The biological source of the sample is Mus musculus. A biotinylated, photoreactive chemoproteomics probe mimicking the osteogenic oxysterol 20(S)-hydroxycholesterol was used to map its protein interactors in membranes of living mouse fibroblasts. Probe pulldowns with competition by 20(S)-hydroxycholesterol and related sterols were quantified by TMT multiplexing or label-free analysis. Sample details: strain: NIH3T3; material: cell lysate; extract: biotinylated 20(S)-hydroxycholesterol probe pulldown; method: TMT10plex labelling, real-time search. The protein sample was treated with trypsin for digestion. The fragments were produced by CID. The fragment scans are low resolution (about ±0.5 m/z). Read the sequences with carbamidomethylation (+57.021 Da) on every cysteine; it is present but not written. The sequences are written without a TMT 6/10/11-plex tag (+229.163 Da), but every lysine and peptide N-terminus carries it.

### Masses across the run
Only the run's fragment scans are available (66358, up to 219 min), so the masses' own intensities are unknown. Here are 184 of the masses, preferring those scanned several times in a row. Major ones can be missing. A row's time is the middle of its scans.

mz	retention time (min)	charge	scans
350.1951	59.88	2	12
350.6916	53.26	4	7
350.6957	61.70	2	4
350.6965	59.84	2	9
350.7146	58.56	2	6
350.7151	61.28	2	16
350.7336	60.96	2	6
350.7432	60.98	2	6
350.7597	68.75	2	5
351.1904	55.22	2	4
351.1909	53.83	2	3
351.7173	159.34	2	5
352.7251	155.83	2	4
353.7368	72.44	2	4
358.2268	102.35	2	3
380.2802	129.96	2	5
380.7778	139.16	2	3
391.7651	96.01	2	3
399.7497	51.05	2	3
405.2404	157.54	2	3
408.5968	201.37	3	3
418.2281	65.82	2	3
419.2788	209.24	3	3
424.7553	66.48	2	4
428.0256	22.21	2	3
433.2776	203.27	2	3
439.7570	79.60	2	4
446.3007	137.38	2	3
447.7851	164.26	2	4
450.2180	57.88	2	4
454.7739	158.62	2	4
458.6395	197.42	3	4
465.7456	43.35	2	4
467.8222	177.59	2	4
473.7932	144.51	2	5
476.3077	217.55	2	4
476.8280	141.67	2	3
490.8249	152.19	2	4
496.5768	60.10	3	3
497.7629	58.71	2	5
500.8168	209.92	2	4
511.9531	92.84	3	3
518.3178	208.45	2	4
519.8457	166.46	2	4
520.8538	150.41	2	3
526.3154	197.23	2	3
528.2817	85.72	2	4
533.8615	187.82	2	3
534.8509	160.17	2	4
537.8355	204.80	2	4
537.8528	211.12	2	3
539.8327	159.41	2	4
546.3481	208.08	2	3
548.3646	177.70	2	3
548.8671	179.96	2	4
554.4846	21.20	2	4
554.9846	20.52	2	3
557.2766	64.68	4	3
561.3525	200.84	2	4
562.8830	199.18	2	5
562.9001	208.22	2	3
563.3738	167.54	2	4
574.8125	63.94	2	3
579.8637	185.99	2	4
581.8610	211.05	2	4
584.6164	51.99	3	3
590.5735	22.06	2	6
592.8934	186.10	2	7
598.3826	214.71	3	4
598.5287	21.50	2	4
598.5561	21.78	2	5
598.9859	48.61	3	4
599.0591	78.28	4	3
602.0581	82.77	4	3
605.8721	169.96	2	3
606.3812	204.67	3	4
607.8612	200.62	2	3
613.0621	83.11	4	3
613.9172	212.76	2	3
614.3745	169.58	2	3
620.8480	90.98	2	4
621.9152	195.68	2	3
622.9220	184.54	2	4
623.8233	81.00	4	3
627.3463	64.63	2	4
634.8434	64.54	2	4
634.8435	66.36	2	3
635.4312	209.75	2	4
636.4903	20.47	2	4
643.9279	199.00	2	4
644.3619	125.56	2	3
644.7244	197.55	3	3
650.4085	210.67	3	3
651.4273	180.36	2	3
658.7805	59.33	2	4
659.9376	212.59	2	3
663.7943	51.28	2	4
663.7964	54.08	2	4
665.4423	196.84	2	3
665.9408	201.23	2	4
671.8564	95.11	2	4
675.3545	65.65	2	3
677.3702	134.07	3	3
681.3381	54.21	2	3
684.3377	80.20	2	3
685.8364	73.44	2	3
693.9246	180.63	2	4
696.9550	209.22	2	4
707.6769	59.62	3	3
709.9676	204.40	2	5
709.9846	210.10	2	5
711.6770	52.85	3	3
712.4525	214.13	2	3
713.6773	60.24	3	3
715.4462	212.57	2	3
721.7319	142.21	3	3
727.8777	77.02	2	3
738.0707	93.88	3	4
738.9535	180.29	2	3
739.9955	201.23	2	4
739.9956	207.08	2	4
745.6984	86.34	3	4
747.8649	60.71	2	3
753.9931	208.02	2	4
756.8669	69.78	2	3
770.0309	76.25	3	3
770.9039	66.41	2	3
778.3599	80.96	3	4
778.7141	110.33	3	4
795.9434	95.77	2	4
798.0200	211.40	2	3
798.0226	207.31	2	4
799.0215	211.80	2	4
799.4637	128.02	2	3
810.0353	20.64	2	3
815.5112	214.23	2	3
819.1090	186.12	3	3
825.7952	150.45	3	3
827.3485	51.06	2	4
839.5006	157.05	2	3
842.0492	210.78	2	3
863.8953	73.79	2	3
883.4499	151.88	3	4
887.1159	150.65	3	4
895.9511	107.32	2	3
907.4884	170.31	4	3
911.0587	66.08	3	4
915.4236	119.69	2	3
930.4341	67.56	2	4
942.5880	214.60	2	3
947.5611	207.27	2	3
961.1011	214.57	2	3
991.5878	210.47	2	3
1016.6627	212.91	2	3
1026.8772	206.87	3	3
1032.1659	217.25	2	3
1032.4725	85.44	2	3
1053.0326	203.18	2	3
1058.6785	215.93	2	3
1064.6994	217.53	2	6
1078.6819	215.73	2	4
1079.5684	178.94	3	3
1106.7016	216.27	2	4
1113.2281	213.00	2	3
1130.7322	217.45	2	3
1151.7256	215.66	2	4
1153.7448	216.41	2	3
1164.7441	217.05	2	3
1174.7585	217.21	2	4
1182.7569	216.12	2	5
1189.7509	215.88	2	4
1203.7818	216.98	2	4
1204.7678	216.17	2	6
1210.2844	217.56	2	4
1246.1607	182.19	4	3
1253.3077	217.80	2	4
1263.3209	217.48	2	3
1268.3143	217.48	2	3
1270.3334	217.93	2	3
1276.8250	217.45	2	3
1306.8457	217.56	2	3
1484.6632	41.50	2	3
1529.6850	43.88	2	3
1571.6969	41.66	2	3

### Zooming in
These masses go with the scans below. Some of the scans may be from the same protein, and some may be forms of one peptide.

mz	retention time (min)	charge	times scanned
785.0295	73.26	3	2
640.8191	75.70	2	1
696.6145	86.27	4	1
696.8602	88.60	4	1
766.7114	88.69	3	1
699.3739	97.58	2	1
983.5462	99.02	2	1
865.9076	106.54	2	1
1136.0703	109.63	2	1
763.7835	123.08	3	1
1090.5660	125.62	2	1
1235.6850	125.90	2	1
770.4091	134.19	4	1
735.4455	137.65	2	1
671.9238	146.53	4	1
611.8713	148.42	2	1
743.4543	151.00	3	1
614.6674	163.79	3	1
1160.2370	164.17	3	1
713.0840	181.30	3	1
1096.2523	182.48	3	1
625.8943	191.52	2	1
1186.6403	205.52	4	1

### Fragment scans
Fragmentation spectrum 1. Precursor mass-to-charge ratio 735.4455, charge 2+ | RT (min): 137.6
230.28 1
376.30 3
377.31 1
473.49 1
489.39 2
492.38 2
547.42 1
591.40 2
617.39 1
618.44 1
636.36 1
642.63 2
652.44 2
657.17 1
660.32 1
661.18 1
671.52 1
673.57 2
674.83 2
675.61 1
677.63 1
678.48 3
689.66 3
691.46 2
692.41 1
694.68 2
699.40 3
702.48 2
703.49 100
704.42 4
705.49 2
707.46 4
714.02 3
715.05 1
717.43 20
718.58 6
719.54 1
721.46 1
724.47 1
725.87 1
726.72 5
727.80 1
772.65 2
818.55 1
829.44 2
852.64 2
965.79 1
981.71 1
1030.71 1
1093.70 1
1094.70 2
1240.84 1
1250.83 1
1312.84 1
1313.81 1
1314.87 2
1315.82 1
Annotated peaks: {"376.30": "y1 +K", "489.39": "y2 +I", "852.64": "y5 +SLY", "1094.70": "b7", "726.72": "precursor-H2O 2+"}
Top hit: M(+15.99)QLSLYIK, 0.90

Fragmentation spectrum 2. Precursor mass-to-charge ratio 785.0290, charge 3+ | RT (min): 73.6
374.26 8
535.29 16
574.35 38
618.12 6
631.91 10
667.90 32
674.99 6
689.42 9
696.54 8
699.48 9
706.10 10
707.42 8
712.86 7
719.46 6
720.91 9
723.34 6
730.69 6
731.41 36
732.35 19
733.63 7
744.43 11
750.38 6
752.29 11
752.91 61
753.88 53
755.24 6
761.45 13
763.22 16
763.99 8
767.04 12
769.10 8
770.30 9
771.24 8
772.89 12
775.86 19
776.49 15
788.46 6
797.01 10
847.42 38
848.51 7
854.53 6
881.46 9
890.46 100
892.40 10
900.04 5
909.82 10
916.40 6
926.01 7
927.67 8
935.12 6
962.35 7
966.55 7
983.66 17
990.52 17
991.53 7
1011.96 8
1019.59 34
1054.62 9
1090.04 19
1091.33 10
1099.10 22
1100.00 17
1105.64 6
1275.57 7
Annotated peaks: {"374.26": "y3 +QAR", "574.35": "y5 +AE", "689.42": "y6 +D", "847.42": "y8 +GT", "962.35": "y9 +D", "667.90": "y12 2+ +SRE", "797.01": "y14 2+ +EE", "909.82": "y16 2+ +PE", "983.66": "y17 2+ +F", "1011.96": "y18 2+ +G", "674.99": "y18 3+", "535.29": "b3 +TGF", "761.45": "b5 +PE", "1019.59": "b7 +EE", "631.91": "b9 2+ +SR", "696.54": "b10 2+ +E", "926.01": "b15 2+", "990.52": "b16 2+ +E", "1054.62": "b17 2+ +Q", "1090.04": "b18 2+ +A", "723.34": "y13-H2O 2+", "881.46": "b14-H2O 2+", "890.46": "b6 or b14 2+", "848.51": "y8 M+1"}
Top hit: TGFPEEESREDGTDAEQAR, 0.99

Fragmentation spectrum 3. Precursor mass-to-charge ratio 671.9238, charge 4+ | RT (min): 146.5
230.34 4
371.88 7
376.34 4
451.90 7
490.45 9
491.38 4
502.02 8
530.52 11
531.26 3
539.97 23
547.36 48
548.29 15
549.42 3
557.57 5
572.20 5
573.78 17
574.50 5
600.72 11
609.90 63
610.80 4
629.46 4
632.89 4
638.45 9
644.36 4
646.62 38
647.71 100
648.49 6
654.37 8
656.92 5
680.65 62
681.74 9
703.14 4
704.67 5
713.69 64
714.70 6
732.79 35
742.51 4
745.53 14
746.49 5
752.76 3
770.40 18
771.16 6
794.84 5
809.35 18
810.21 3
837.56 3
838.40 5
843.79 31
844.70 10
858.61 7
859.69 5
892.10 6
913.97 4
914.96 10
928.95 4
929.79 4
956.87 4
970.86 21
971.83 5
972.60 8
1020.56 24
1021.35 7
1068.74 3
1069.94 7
Annotated peaks: {"376.34": "y1 +K", "490.45": "y2 +N", "547.36": "y3 +G", "646.62": "y4 +V", "745.53": "y5 +V", "858.61": "y6 +L", "1068.74": "y8 +PL", "770.40": "y10 2+ +KI", "892.10": "y12 2+ +ED", "956.87": "y13 2+ +E", "638.45": "y13 3+", "573.78": "b6 2+", "809.35": "b8 2+ +KI", "539.97": "b8 3+", "609.90": "b10 3+ +PL", "970.86": "b11 2+ +L", "647.71": "b11 3+", "1020.56": "b12 2+ +V", "680.65": "b12 3+", "1069.94": "b13 2+ +V", "713.69": "b13 3+", "732.79": "b14 3+ +G", "530.52": "y3-NH3", "629.46": "y4-NH3", "548.29": "y3 M+1", "746.49": "y5 M+1"}
Top hit: VKSEEDKIPLLVVGNK, 0.99

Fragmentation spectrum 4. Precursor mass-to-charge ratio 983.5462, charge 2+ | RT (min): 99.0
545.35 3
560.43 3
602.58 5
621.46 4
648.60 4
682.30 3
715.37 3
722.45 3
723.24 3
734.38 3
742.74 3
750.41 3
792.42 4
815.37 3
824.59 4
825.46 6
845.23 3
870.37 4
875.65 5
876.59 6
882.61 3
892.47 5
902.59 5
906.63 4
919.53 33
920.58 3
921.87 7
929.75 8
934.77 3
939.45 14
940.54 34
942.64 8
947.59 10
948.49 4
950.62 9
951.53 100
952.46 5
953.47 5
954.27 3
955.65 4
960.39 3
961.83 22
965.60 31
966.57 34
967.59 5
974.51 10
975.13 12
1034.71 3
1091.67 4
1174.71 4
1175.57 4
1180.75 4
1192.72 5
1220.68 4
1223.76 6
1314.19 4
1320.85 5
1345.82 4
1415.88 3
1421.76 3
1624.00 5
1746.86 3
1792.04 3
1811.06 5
Annotated peaks: {"621.46": "y4", "750.41": "y5 +E", "1034.71": "y8 +GLN", "1091.67": "y9 +G", "1192.72": "y10 +T", "1320.85": "y12 +GA", "1421.76": "y13 +T", "1624.00": "y15 +TT", "545.35": "b3 +ITT", "875.65": "b7", "1345.82": "b12", "1174.71": "y10-H2O", "1415.88": "b13-NH3", "961.83": "a9", "974.51": "precursor-H2O 2+", "1175.57": "y10-H2O M+1"}
Top hit: ITTTGATGGLNESTGK, 0.90

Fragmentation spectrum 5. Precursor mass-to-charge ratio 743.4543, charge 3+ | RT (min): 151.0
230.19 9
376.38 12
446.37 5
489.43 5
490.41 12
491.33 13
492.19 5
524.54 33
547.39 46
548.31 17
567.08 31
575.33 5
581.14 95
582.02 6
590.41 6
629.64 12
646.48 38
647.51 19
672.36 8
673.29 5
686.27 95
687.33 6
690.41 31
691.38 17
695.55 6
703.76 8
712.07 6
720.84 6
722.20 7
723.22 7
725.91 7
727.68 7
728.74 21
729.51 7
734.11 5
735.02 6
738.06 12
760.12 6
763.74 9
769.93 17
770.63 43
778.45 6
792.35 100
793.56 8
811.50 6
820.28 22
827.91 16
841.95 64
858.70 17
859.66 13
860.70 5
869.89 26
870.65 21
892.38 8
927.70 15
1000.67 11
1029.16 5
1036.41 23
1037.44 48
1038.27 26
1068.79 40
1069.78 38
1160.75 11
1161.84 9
Against scan 3, this peptide measures about 456.33 Da lighter. The peaks in common include scan 3's y1, y2, y3, y4, y6, y8, y10 2+ and y12 2+. Moved by the same mass, divided by the ion's charge: scan 3's b8 2+ to 581.14 (b6 2+ here), b12 2+ to 792.35 (b10 2+ here), b13 2+ to 841.95 (b11 2+ here).
Annotated peaks: {"376.38": "y1 +K", "490.41": "y2 +N", "547.39": "y3 +G", "646.48": "y4 +V", "858.70": "y6 +LV", "1068.79": "y8 +PL", "769.93": "y10 2+ +KI", "827.91": "y11 2+ +D", "892.38": "y12 2+ +E", "446.37": "b2 +SE", "575.33": "b3 +E", "690.41": "b4 +D", "524.54": "b5 2+ +K", "1160.75": "b6 +I", "581.14": "b6 2+", "629.64": "b7 2+ +P", "686.27": "b8 2+ +L", "792.35": "b10 2+ +LV", "841.95": "b11 2+ +V", "672.36": "b4-H2O", "548.31": "y3 M+1", "647.51": "y4 M+1", "691.38": "b4 M+1", "1161.84": "b6 M+1"}
Top hit: SEEDKIPLLVVGNK, 0.99

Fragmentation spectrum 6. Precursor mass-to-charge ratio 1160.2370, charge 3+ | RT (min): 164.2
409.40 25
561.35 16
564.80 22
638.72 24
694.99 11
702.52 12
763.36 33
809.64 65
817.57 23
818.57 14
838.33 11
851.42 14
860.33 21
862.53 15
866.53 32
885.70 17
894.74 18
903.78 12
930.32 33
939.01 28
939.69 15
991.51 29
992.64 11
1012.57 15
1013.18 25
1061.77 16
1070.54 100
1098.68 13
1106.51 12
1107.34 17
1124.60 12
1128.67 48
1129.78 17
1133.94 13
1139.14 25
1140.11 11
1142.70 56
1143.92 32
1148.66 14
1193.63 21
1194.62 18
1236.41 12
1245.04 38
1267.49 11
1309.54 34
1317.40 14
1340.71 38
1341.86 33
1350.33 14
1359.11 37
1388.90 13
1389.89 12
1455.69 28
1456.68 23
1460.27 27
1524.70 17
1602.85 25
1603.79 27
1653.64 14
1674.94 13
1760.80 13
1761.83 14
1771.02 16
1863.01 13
Annotated peaks: {"561.35": "y5", "763.36": "y7 +SD", "862.53": "y8 +V", "991.51": "y9 +E", "1106.51": "y10 +D", "1193.63": "y11 +S", "1340.71": "y12 +F", "1455.69": "y13 +D", "1602.85": "y14 +F", "1760.80": "y16 +SA", "702.52": "b2 +KD", "817.57": "b3 +D", "409.40": "b3 2+", "1128.67": "b6 +TPL", "564.80": "b6 2+", "638.72": "b7 2+ +F", "1388.90": "b8 +L", "694.99": "b8 2+", "809.64": "b10 2+ +ND", "860.33": "b11 2+ +T", "903.78": "b12 2+ +S", "939.01": "b13 2+ +A", "1012.57": "b14 2+ +F", "1070.54": "b15 2+ +D", "1245.04": "b18 2+ +FSD", "1309.54": "b19 2+ +E", "1359.11": "b20 2+ +V", "1524.70": "b23 2+ +SDE", "930.32": "b13-H2O 2+", "818.57": "b3 M+1", "992.64": "y9 M+1", "1129.78": "b6 M+1", "1194.62": "y11 M+1", "1341.86": "y12 M+1", "1389.89": "b8 M+1", "1456.68": "y13 M+1", "1603.79": "y14 M+1", "1761.83": "y16 M+1"}
Top hit: KDDTPLFLNDTSAFDFSDEVSDEGLSR, 0.99

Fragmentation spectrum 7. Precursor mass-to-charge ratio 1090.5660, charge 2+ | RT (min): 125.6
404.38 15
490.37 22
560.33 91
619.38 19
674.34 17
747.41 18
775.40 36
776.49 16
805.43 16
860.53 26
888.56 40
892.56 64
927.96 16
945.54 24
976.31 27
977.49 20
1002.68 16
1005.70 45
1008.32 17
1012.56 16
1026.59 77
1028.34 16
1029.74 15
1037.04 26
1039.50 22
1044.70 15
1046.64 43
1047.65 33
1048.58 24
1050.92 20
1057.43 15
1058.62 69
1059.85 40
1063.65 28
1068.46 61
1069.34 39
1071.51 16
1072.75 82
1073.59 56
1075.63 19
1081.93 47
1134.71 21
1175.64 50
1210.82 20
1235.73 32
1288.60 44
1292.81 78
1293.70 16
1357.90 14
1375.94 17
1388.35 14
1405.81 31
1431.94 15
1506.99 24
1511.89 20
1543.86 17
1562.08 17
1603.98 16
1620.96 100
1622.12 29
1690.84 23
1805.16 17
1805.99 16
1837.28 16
Annotated peaks: {"490.37": "y2 +NK", "619.38": "y3 +E", "805.43": "y4 +W", "892.56": "y5 +S", "1005.70": "y6 +I", "1134.71": "y7 +E", "1235.73": "y8 +T", "1292.81": "y9 +G", "1405.81": "y10 +L", "1506.99": "y11 +T", "1620.96": "y12 +N", "560.33": "b3 +NTD", "674.34": "b4 +N", "775.40": "b5 +T", "888.56": "b6 +L", "945.54": "b7 +G", "1046.64": "b8 +T", "1175.64": "b9 +E", "1288.60": "b10 +I", "1690.84": "b13 +SWE", "1603.98": "y12-NH3", "1543.86": "b12-H2O", "747.41": "a5", "860.53": "a6", "1081.93": "precursor-H2O 2+", "776.49": "b5 M+1", "1047.65": "b8 M+1", "1293.70": "y9 M+1", "1622.12": "y12 M+1"}
Top hit: NTDNTLGTEISWENK, 0.99

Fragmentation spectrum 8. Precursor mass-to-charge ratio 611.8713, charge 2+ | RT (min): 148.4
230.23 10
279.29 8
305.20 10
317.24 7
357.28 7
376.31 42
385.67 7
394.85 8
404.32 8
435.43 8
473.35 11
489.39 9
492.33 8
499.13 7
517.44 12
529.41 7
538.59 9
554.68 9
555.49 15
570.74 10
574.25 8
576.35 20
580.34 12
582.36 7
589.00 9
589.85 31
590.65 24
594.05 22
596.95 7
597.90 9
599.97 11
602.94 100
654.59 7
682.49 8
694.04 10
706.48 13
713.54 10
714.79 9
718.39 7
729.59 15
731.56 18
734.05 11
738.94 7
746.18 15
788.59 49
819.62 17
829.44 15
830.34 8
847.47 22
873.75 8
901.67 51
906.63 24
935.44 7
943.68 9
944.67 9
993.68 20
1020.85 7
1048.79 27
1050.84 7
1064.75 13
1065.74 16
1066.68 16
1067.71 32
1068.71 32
Annotated peaks: {"435.43": "y3 +LFR", "492.33": "y4 +G", "706.48": "y6 +TL", "819.62": "y7 +L", "906.63": "y8 +S", "317.24": "b1 +S", "404.32": "b2 +S", "517.44": "b3 +L", "731.56": "b5 +TL", "788.59": "b6 +G", "901.67": "b7 +L", "1048.79": "b8 +F", "713.54": "b5-H2O", "376.31": "a2", "489.39": "a3", "873.75": "a7", "602.94": "precursor-H2O 2+"}
Top hit: SSLTLGLFR, 0.99

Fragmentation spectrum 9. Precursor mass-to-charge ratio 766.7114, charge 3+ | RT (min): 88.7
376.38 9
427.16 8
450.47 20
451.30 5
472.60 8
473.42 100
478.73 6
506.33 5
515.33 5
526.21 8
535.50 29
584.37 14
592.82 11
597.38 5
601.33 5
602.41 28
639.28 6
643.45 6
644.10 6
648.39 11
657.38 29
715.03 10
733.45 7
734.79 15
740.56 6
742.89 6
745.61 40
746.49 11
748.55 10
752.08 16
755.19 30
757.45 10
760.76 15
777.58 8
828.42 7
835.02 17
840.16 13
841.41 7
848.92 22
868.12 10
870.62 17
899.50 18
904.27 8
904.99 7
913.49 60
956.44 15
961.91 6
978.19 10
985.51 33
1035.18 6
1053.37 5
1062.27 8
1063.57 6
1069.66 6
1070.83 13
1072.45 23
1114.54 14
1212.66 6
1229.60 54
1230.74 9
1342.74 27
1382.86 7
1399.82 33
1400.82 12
Annotated peaks: {"376.38": "y1 +K", "473.42": "y2 +P", "602.41": "y3 +E", "899.50": "y5 +HC", "450.47": "y5 2+", "956.44": "y6 +G", "478.73": "y6 2+", "1069.66": "y7 +L", "535.50": "y7 2+", "592.82": "y8 2+ +D", "657.38": "y9 2+ +E", "715.03": "y10 2+ +D", "828.42": "y12 2+ +NL", "978.19": "y15 2+ +NGQ", "515.33": "b3 +NNG", "643.45": "b4 +Q", "757.45": "b5 +N", "870.62": "b6 +L", "985.51": "b7 +D", "1114.54": "b8 +E", "1229.60": "b9 +D", "1342.74": "b10 +L", "1399.82": "b11 +G", "848.92": "b13 2+ +HC", "913.49": "b14 2+ +E", "961.91": "b15 2+ +P", "648.39": "y9-H2O 2+", "1212.66": "b9-NH3", "840.16": "b13-H2O 2+", "760.76": "precursor-H2O 3+", "1230.74": "b9 M+1", "1400.82": "b11 M+1"}
Top hit: NNGQNLDEDLGHCEPK, 0.99

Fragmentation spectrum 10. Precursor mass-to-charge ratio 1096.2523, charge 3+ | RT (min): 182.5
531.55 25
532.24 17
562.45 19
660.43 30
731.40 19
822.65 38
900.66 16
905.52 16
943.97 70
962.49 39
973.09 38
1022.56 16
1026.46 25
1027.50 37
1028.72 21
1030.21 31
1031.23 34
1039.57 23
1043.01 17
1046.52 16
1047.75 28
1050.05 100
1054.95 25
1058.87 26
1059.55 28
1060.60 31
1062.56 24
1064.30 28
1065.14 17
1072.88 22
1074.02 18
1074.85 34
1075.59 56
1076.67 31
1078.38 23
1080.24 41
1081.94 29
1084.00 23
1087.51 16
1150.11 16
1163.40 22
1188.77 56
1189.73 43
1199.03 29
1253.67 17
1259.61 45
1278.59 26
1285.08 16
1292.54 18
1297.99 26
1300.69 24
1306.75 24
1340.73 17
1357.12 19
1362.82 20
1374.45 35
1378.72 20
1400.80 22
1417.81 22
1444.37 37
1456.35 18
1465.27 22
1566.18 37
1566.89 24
Annotated peaks: nothing assigned
Top hit: unidentified

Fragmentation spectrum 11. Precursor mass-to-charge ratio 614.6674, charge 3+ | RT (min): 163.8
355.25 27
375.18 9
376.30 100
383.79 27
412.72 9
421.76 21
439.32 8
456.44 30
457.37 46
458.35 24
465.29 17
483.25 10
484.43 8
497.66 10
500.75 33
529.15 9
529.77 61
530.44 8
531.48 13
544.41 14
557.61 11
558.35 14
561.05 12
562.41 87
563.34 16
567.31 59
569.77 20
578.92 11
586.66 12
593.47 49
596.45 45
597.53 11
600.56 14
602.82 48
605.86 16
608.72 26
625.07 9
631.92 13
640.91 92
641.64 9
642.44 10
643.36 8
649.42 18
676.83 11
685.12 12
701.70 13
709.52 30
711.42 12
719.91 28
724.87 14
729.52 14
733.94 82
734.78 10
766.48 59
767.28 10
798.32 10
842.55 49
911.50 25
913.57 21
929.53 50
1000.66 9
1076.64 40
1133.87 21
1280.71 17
Annotated peaks: {"376.30": "y1 +K", "562.41": "y2 +W", "709.52": "y3 +M(+15.99)", "355.25": "y3 2+", "766.48": "y4 +G", "383.79": "y4 2+", "913.57": "y5 +F", "457.37": "y5 2+", "1000.66": "y6 +S", "500.75": "y6 2+", "557.61": "y7 2+ +L", "642.44": "b4", "729.52": "b5 +S", "842.55": "b6 +L", "421.76": "b6 2+", "929.53": "b7 +S", "465.29": "b7 2+", "1076.64": "b8 +F", "567.31": "b9 2+ +G", "1280.71": "b10 +M(+15.99)", "640.91": "b10 2+", "733.94": "b11 2+ +W", "544.41": "y2-H2O", "711.42": "b5-H2O", "456.44": "b7-H2O 2+", "529.77": "b8-H2O 2+", "558.35": "b9-H2O 2+", "631.92": "b10-H2O 2+", "724.87": "b11-H2O 2+", "608.72": "precursor-H2O 3+", "563.34": "y2 M+1"}
Top hit: IDPSSLSFGM(+15.99)WK, 0.99

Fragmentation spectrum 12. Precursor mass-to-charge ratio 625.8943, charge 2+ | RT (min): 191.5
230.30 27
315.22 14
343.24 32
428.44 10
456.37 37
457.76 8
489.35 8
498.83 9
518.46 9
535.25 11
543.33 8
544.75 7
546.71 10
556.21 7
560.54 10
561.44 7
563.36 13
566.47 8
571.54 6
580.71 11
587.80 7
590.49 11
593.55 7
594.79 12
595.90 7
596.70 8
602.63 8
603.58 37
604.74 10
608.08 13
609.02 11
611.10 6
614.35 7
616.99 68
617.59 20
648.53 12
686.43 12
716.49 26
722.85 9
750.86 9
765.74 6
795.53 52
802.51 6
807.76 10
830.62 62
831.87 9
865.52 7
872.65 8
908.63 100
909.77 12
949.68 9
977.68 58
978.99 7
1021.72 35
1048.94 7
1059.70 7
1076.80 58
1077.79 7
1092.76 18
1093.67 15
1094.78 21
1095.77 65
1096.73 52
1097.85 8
Annotated peaks: {"535.25": "y4", "648.53": "y5 +L", "795.53": "y6 +F", "908.63": "y7 +I", "343.24": "b1 +L", "456.37": "b2 +I", "603.58": "b3 +F", "716.49": "b4 +L", "830.62": "b5 +N", "977.68": "b6 +F", "1076.80": "b7 +V", "1059.70": "b7-NH3", "428.44": "a2", "949.68": "a6", "616.99": "precursor-H2O 2+", "604.74": "b3 M+1", "909.77": "y7 M+1", "1077.79": "b7 M+1"}
Top hit: LIFLNFVR, 0.99

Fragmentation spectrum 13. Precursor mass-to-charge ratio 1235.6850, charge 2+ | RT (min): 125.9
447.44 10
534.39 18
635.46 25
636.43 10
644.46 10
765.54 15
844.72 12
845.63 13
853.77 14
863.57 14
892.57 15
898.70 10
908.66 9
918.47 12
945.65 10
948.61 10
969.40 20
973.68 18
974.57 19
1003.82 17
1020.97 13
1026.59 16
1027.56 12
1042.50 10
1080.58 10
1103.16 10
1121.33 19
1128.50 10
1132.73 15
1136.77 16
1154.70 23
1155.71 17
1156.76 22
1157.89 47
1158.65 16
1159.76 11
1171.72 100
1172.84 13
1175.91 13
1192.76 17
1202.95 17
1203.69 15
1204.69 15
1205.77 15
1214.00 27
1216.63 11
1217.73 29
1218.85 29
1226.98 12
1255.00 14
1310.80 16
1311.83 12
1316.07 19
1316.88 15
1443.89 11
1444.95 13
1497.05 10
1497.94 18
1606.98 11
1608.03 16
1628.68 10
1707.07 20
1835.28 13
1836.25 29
Annotated peaks: {"447.44": "y2 +AK", "534.39": "y3 +S", "635.46": "y4 +T", "863.57": "y6 +VE", "1026.59": "y7 +Y", "1154.70": "y8 +Q", "1310.80": "y10 +GV", "644.46": "b2 +GK", "973.68": "b5 +AEE", "1216.63": "b7 +WG", "1443.89": "b9 +VQ", "1606.98": "b10 +Y", "945.65": "a5", "844.72": "b4 or b11-H2O 2+", "636.43": "y4 M+1", "1027.56": "y7 M+1", "1155.71": "y8 M+1", "1311.83": "y10 M+1", "1444.95": "b9 M+1"}
Top hit: GKAEEWGVQYVETSAK as its M+1 isotope, 0.99

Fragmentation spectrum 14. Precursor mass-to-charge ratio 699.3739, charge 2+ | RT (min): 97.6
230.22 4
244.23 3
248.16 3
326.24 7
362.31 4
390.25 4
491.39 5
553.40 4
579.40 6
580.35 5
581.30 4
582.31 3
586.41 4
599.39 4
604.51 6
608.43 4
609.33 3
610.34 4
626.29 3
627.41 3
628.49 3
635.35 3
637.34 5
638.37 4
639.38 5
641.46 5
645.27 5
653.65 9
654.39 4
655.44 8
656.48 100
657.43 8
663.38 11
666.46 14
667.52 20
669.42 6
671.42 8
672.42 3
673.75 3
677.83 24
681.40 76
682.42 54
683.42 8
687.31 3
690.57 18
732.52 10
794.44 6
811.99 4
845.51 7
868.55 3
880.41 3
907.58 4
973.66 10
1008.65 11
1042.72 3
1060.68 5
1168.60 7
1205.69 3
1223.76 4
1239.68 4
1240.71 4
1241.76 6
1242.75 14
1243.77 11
Annotated peaks: {"553.40": "y4", "666.46": "y5 +L", "794.44": "y6 +Q", "907.58": "y7 +I", "1008.65": "y8 +T", "390.25": "b1 +C", "491.39": "b2 +T", "604.51": "b3 +I", "732.52": "b4 +Q", "845.51": "b5 +L", "973.66": "b6 +Q", "1060.68": "b7 +S", "1223.76": "b8 +Y", "586.41": "b3-H2O", "1042.72": "b7-H2O", "1205.69": "b8-H2O", "362.31": "a1", "690.57": "precursor-H2O 2+"}
Top hit: CTIQLQSYR, 0.90

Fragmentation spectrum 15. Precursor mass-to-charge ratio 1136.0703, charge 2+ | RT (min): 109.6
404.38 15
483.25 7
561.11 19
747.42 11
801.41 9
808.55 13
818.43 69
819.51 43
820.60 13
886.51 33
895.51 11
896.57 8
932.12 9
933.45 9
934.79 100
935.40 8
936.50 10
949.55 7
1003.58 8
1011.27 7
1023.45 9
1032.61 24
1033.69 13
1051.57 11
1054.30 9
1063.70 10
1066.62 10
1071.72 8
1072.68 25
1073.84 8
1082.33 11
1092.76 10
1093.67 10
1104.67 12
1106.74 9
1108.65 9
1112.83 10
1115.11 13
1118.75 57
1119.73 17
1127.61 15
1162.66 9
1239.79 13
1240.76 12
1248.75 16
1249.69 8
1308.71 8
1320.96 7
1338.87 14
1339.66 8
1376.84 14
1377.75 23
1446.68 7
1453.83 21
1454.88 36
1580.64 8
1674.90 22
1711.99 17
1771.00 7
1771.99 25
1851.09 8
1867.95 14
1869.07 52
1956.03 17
Annotated peaks: {"747.42": "y7", "818.43": "y8 +A", "933.45": "y9 +D", "1032.61": "y10 +V", "1248.75": "y12 +SE", "1376.84": "y14 +GA", "1771.00": "y18", "1867.95": "y19 +P", "934.79": "y19 2+", "404.38": "b2 +SS", "808.55": "b6", "895.51": "b7 +S", "1023.45": "b9 +GA", "1239.79": "b11 +SE", "1338.87": "b12 +V", "1453.83": "b13 +D", "801.41": "y8-NH3", "1446.68": "y15-NH3", "483.25": "b3-H2O", "1092.76": "b10-H2O", "1320.96": "b12-H2O", "819.51": "y8 M+1", "896.57": "b7 M+1", "1033.69": "y10 M+1", "1240.76": "b11 M+1", "1249.69": "y12 M+1"}
Top hit: SSPPPLSGASEVDAGELGSER, 0.99

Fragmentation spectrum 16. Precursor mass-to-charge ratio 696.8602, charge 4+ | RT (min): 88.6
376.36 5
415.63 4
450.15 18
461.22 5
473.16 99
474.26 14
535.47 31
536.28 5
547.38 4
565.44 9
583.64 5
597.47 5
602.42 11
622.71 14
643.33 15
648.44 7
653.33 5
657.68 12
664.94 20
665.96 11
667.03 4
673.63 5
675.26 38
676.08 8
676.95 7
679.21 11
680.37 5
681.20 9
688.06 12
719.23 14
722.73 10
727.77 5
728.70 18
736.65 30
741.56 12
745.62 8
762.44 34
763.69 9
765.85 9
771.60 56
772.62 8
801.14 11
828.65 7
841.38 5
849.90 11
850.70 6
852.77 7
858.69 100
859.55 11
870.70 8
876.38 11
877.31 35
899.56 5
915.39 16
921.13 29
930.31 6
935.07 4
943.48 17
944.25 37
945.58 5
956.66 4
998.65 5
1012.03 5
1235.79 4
Compared with scan 9, this peptide measures about 486.30 Da heavier. The peaks in common include scan 9's y2, y3, y5 2+, y7 2+ and y9 2+.
Annotated peaks: {"473.16": "y2 +PK", "602.42": "y3 +E", "762.44": "y4 +C", "450.15": "y5 2+ +H", "535.47": "y7 2+ +LG", "657.68": "y9 2+ +ED", "921.13": "y14 2+", "944.25": "b4", "565.44": "b6 2+ +GQ", "622.71": "b7 2+ +N", "679.21": "b8 2+ +L", "736.65": "b9 2+ +D", "801.14": "b10 2+ +E", "858.69": "b11 2+ +D", "915.39": "b12 2+ +L", "943.48": "b13 2+ +G", "1012.03": "b14 2+ +H", "675.26": "b14 3+", "771.60": "y11 2+ or b16 3+", "849.90": "b11-NH3 2+ or b11-H2O 2+", "474.26": "y2 M+1"}
Top hit: QKNN(+0.98)GQNLDEDLGHCEPK, 0.70; alternatively QKN(+0.98)NGQNLDEDLGHCEPK, 0.15; alternatively Q(+0.98)KNNGQNLDEDLGHCEPK, 0.10

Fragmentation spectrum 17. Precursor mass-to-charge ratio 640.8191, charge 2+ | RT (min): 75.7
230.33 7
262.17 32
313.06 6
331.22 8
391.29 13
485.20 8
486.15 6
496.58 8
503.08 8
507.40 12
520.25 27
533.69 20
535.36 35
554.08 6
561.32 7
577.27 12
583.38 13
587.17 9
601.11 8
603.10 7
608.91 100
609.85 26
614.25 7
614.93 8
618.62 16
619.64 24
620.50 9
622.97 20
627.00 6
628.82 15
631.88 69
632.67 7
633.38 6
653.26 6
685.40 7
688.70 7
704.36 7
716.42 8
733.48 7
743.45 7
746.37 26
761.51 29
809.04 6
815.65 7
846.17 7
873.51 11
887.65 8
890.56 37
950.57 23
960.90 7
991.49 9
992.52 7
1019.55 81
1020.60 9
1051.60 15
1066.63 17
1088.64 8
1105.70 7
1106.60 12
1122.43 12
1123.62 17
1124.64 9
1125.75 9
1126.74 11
Relative to scan 2, the neutral mass is about 1072.44 Da lighter. Shared peaks include that scan's b3, b5 and b7.
Annotated peaks: {"262.17": "y2 +SR", "391.29": "y3 +E", "520.25": "y4 +E", "746.37": "y6 +PE", "950.57": "y8 +GF", "331.22": "b1 +T", "535.36": "b3 +GF", "761.51": "b5 +PE", "890.56": "b6 +E", "1019.55": "b7 +E", "1106.60": "b8 +S", "743.45": "b5-H2O", "1088.64": "b8-H2O", "507.40": "a3", "733.48": "a5", "631.88": "precursor-H2O 2+", "1020.60": "b7 M+1"}
Top hit: TGFPEEESR, 0.99

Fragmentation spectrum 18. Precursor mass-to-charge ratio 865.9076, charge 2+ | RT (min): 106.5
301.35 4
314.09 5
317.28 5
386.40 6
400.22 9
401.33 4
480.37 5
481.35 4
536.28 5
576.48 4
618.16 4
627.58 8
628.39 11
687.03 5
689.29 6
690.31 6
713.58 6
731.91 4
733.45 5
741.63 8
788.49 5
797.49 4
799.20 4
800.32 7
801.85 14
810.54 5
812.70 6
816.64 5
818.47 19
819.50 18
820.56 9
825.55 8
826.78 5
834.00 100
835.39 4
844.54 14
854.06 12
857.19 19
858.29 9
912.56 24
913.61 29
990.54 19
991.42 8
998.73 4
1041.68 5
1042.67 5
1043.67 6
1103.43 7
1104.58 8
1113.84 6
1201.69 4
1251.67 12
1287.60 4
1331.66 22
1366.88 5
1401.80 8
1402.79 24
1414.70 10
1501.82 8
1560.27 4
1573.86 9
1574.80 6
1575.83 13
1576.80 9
Annotated peaks: {"400.22": "y3 +PQR", "689.29": "y5 +CE", "818.47": "y6 +E", "990.54": "y8 +GD", "1103.43": "y9 +L", "317.28": "b1 +S", "480.37": "b2 +Y", "627.58": "b3 +F", "797.49": "b5 +LG", "912.56": "b6 +D", "1041.68": "b7 +E", "1201.69": "b8 +C", "991.42": "y8 M+1"}
Top hit: SYFLGDECEPQR as its M+1 isotope, 0.99

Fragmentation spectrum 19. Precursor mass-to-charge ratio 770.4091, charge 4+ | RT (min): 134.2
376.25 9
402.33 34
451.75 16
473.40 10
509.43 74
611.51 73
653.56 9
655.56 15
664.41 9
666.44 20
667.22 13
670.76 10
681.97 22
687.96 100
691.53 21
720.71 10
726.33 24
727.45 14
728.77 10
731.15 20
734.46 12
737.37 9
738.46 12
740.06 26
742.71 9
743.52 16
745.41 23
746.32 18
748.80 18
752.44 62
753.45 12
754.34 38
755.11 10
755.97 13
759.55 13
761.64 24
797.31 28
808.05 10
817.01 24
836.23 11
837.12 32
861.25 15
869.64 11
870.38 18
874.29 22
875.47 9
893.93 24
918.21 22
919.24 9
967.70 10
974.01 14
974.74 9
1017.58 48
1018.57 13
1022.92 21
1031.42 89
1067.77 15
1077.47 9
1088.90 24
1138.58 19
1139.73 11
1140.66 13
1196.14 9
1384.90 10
Annotated peaks: {"376.25": "y1 +K", "726.33": "y13 2+", "1140.66": "y19 2+", "402.33": "b2 +GD", "742.71": "b10 2+", "1031.42": "b17 2+"}
Top hit: GDPGDQVKVEGSSTASSGSQLAEGK, 0.90

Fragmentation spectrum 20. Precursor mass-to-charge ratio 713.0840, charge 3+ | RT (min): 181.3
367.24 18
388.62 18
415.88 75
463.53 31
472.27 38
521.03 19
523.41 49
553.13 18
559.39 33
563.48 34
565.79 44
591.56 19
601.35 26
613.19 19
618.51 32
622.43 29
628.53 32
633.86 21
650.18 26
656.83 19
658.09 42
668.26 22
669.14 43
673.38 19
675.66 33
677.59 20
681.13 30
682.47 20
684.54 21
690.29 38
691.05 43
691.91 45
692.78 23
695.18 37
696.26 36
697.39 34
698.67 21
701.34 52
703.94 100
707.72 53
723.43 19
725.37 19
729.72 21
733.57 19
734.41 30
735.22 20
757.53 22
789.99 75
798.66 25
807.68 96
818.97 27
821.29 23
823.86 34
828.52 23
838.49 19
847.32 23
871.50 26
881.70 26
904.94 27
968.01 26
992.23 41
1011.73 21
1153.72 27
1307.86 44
Annotated peaks: {"523.41": "y2 +FK", "757.53": "y4 +SF", "871.50": "y5 +N", "1307.86": "y9", "415.88": "b5 2+", "472.27": "b6 2+ +L", "521.03": "b7 2+ +P", "1153.72": "b8 +I", "633.86": "b9 2+ +I", "691.05": "b10 2+ +N", "734.41": "b11 2+ +S", "881.70": "b13 2+ +FF", "725.37": "b11-H2O 2+"}
Top hit: SIREDLPIINSFFK, 0.99

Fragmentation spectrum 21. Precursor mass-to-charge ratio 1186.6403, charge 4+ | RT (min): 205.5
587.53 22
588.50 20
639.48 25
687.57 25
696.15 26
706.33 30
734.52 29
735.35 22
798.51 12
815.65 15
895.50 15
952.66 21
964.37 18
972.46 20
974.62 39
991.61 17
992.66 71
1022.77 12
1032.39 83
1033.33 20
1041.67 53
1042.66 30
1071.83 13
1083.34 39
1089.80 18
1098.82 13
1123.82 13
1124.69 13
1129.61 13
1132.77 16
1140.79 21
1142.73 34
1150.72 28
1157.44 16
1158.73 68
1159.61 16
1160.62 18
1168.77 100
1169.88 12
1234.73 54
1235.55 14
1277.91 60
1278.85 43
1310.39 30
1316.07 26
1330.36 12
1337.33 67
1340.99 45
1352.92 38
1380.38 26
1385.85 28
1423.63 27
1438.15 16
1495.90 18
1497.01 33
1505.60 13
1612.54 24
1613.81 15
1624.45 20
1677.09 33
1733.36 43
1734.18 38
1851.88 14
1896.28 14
Annotated peaks: {"687.57": "y4", "815.65": "y5 +Q", "952.66": "y6 +H", "1277.91": "y9 +PVE", "639.48": "y9 2+", "696.15": "y10 2+ +I", "992.66": "y15 2+", "1340.99": "y20 2+", "1624.45": "y23 2+ +PLK", "1083.34": "y23 3+", "1851.88": "y27 2+", "1337.33": "y30 3+ +PPL", "587.53": "b3 +ENN", "734.52": "b4 +F", "1041.67": "b7 +PPL", "1495.90": "b11", "1032.39": "b14 2+ +PLK", "1160.62": "b16 2+ +PC", "1316.07": "b18 2+ +FY", "1438.15": "b20 2+ +Q(+0.98)D", "1612.54": "b23 2+ +FSD", "1677.09": "b24 2+ +E", "1733.36": "b25 2+ +I", "1896.28": "b28 2+ +PVE", "1310.39": "b29 3+ +H", "1352.92": "b30 3+ +Q", "1423.63": "b32 3+ +VL", "1042.66": "b7 M+1", "1278.85": "y9 M+1"}
Top hit: ENNFPPLPPFLPLKPCFYQ(+0.98)DFSDEIPVEHQVLVK as its M+1 isotope, 0.45; alternatively ENN(+0.98)FPPLPPFLPLKPCFYQDFSDEIPVEHQVLVK as its M+1 isotope, 0.15; alternatively ENNFPPLPPFLPLKPCFYQDFSDEIPVEHQVLVK as its M+2 isotope, 0.15; alternatively EN(+0.98)NFPPLPPFLPLKPCFYQDFSDEIPVEHQVLVK as its M+1 isotope, 0.15

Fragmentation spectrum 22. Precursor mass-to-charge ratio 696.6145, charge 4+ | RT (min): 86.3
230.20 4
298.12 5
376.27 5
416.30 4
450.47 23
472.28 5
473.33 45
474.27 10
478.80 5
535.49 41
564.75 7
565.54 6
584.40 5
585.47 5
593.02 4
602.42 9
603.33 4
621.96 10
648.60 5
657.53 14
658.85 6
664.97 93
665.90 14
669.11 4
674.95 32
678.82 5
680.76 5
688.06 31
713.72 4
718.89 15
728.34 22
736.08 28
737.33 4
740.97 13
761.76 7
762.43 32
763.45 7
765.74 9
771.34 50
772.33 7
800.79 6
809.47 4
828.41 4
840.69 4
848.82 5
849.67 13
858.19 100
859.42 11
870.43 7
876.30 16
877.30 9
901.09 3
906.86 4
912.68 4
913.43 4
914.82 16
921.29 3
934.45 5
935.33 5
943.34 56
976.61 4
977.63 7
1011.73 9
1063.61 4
Against scan 9, this peptide measures about 485.32 Da heavier. The peaks in common include that scan's y1, y2, y3, y5 2+, y7 2+, y9 2+ and y12 2+.
Annotated peaks: {"376.27": "y1 +K", "473.33": "y2 +P", "602.42": "y3 +E", "762.43": "y4 +C", "450.47": "y5 2+ +H", "535.49": "y7 2+ +LG", "657.53": "y9 2+ +ED", "828.41": "y12 2+ +NLD", "621.96": "b7 2+", "736.08": "b9 2+ +LD", "858.19": "b11 2+ +ED", "914.82": "b12 2+ +L", "943.34": "b13 2+ +G", "1011.73": "b14 2+ +H", "674.95": "b14 3+", "728.34": "b15 3+ +C", "584.40": "y3-H2O", "771.34": "y11 2+ or b16 3+", "474.27": "y2 M+1", "603.33": "y3 M+1", "763.45": "y4 M+1"}
Top hit: QKNNGQNLDEDLGHCEPK, 0.99

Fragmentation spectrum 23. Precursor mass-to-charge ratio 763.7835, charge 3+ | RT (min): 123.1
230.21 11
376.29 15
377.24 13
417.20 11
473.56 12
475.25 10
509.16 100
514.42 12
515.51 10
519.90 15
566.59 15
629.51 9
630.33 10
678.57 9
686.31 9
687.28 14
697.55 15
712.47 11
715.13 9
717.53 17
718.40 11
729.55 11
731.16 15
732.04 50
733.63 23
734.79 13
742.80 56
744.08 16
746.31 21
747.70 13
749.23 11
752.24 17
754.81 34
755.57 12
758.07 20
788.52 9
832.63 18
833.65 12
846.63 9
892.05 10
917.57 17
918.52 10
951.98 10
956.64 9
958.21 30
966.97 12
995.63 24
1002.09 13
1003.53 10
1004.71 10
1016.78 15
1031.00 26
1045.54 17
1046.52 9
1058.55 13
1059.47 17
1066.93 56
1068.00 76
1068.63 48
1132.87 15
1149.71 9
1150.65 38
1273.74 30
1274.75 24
Annotated peaks: {"376.29": "y1 +K", "733.63": "y2 +K", "832.63": "y3 +V", "473.56": "y4 2+ +L", "1016.78": "y5 +A", "509.16": "y5 2+", "566.59": "y6 2+ +D", "687.28": "y8 2+ +QL", "951.98": "y14 2+", "475.25": "b3 +ASS", "717.53": "b6 +GGQ", "788.52": "b7 +A", "917.57": "b8 +E", "1045.54": "b9 +Q", "1273.74": "b11 +LD", "729.55": "b13 2+ +AL", "514.42": "b4-H2O or b9-H2O 2+", "758.07": "precursor-H2O 3+", "734.79": "y2 M+1", "833.65": "y3 M+1", "918.52": "b8 M+1", "1046.52": "b9 M+1", "1274.75": "b11 M+1"}
Top hit: ASSGGQAEQLDALVKK, 0.99

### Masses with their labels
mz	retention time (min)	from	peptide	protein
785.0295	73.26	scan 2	TGFPEEESREDGTDAEQAR	Mia3
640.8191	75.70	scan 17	TGFPEEESR	Mia3
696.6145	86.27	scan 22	QKNNGQNLDEDLGHCEPK	Grpel1
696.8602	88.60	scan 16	QKNN(+0.98)GQNLDEDLGHCEPK (site uncertain)	Grpel1
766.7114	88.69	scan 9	NNGQNLDEDLGHCEPK	Grpel1
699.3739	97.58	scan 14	CTIQLQSYR	Slc30a4
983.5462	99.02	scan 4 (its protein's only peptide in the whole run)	ITTTGATGGLNESTGK	Pdpn (rests on one peptide)
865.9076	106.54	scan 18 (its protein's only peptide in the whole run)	SYFLGDECEPQR as its M+1 isotope	Pigg (rests on one peptide)
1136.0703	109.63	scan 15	SSPPPLSGASEVDAGELGSER	Dpy19l1
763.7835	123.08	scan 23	ASSGGQAEQLDALVKK	Glrx5
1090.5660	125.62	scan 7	NTDNTLGTEISWENK	Vdac3
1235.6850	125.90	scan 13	GKAEEWGVQYVETSAK as its M+1 isotope	Ralb
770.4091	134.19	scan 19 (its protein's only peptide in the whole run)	GDPGDQVKVEGSSTASSGSQLAEGK	FAM120A (rests on one peptide)
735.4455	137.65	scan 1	M(+15.99)QLSLYIK	Scarb1
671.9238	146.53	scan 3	VKSEEDKIPLLVVGNK	Ralb
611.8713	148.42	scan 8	SSLTLGLFR	Abcc1
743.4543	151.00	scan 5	SEEDKIPLLVVGNK	Ralb
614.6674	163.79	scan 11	IDPSSLSFGM(+15.99)WK	Scarb1
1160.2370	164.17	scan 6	KDDTPLFLNDTSAFDFSDEVSDEGLSR	Slc30a4
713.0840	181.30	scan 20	SIREDLPIINSFFK	Mia3
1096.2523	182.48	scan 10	not assigned	-
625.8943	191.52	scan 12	LIFLNFVR	Abhd12
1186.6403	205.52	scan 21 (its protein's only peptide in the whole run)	ENNFPPLPPFLPLKPCFYQ(+0.98)DFSDEIPVEHQVLVK as its M+1 isotope (uncertain)	Scamp4 (rests on one peptide)

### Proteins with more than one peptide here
- Scans 1 and 11: 2 peptides of Scavenger receptor class B member 1 (Scarb1, Q61009). These scans cover residues 46-57 and 388-395 of its 509 residues.
- Scans 2, 17 and 20: 3 peptides of Transport and Golgi organization protein 1 homolog (Mia3, Q8BI84). These scans cover residues 652-670 and 898-911 of its 1930 residues.
- Scans 3, 5 and 13: 3 peptides of Ras-related protein Ral-B (Ralb, Q9JIW9). These scans cover residues 114-129 and 145-160 of its 206 residues.
- Scans 6 and 14: 2 peptides of Probable proton-coupled zinc antiporter SLC30A4 (Slc30a4, O35149). These scans cover residues 16-42 and 407-415 of its 430 residues.
- Scans 9, 16 and 22: 2 peptides of GrpE protein homolog 1, mitochondrial (Grpel1, Q99LP6). These scans cover residues 33-50 of its 217 residues.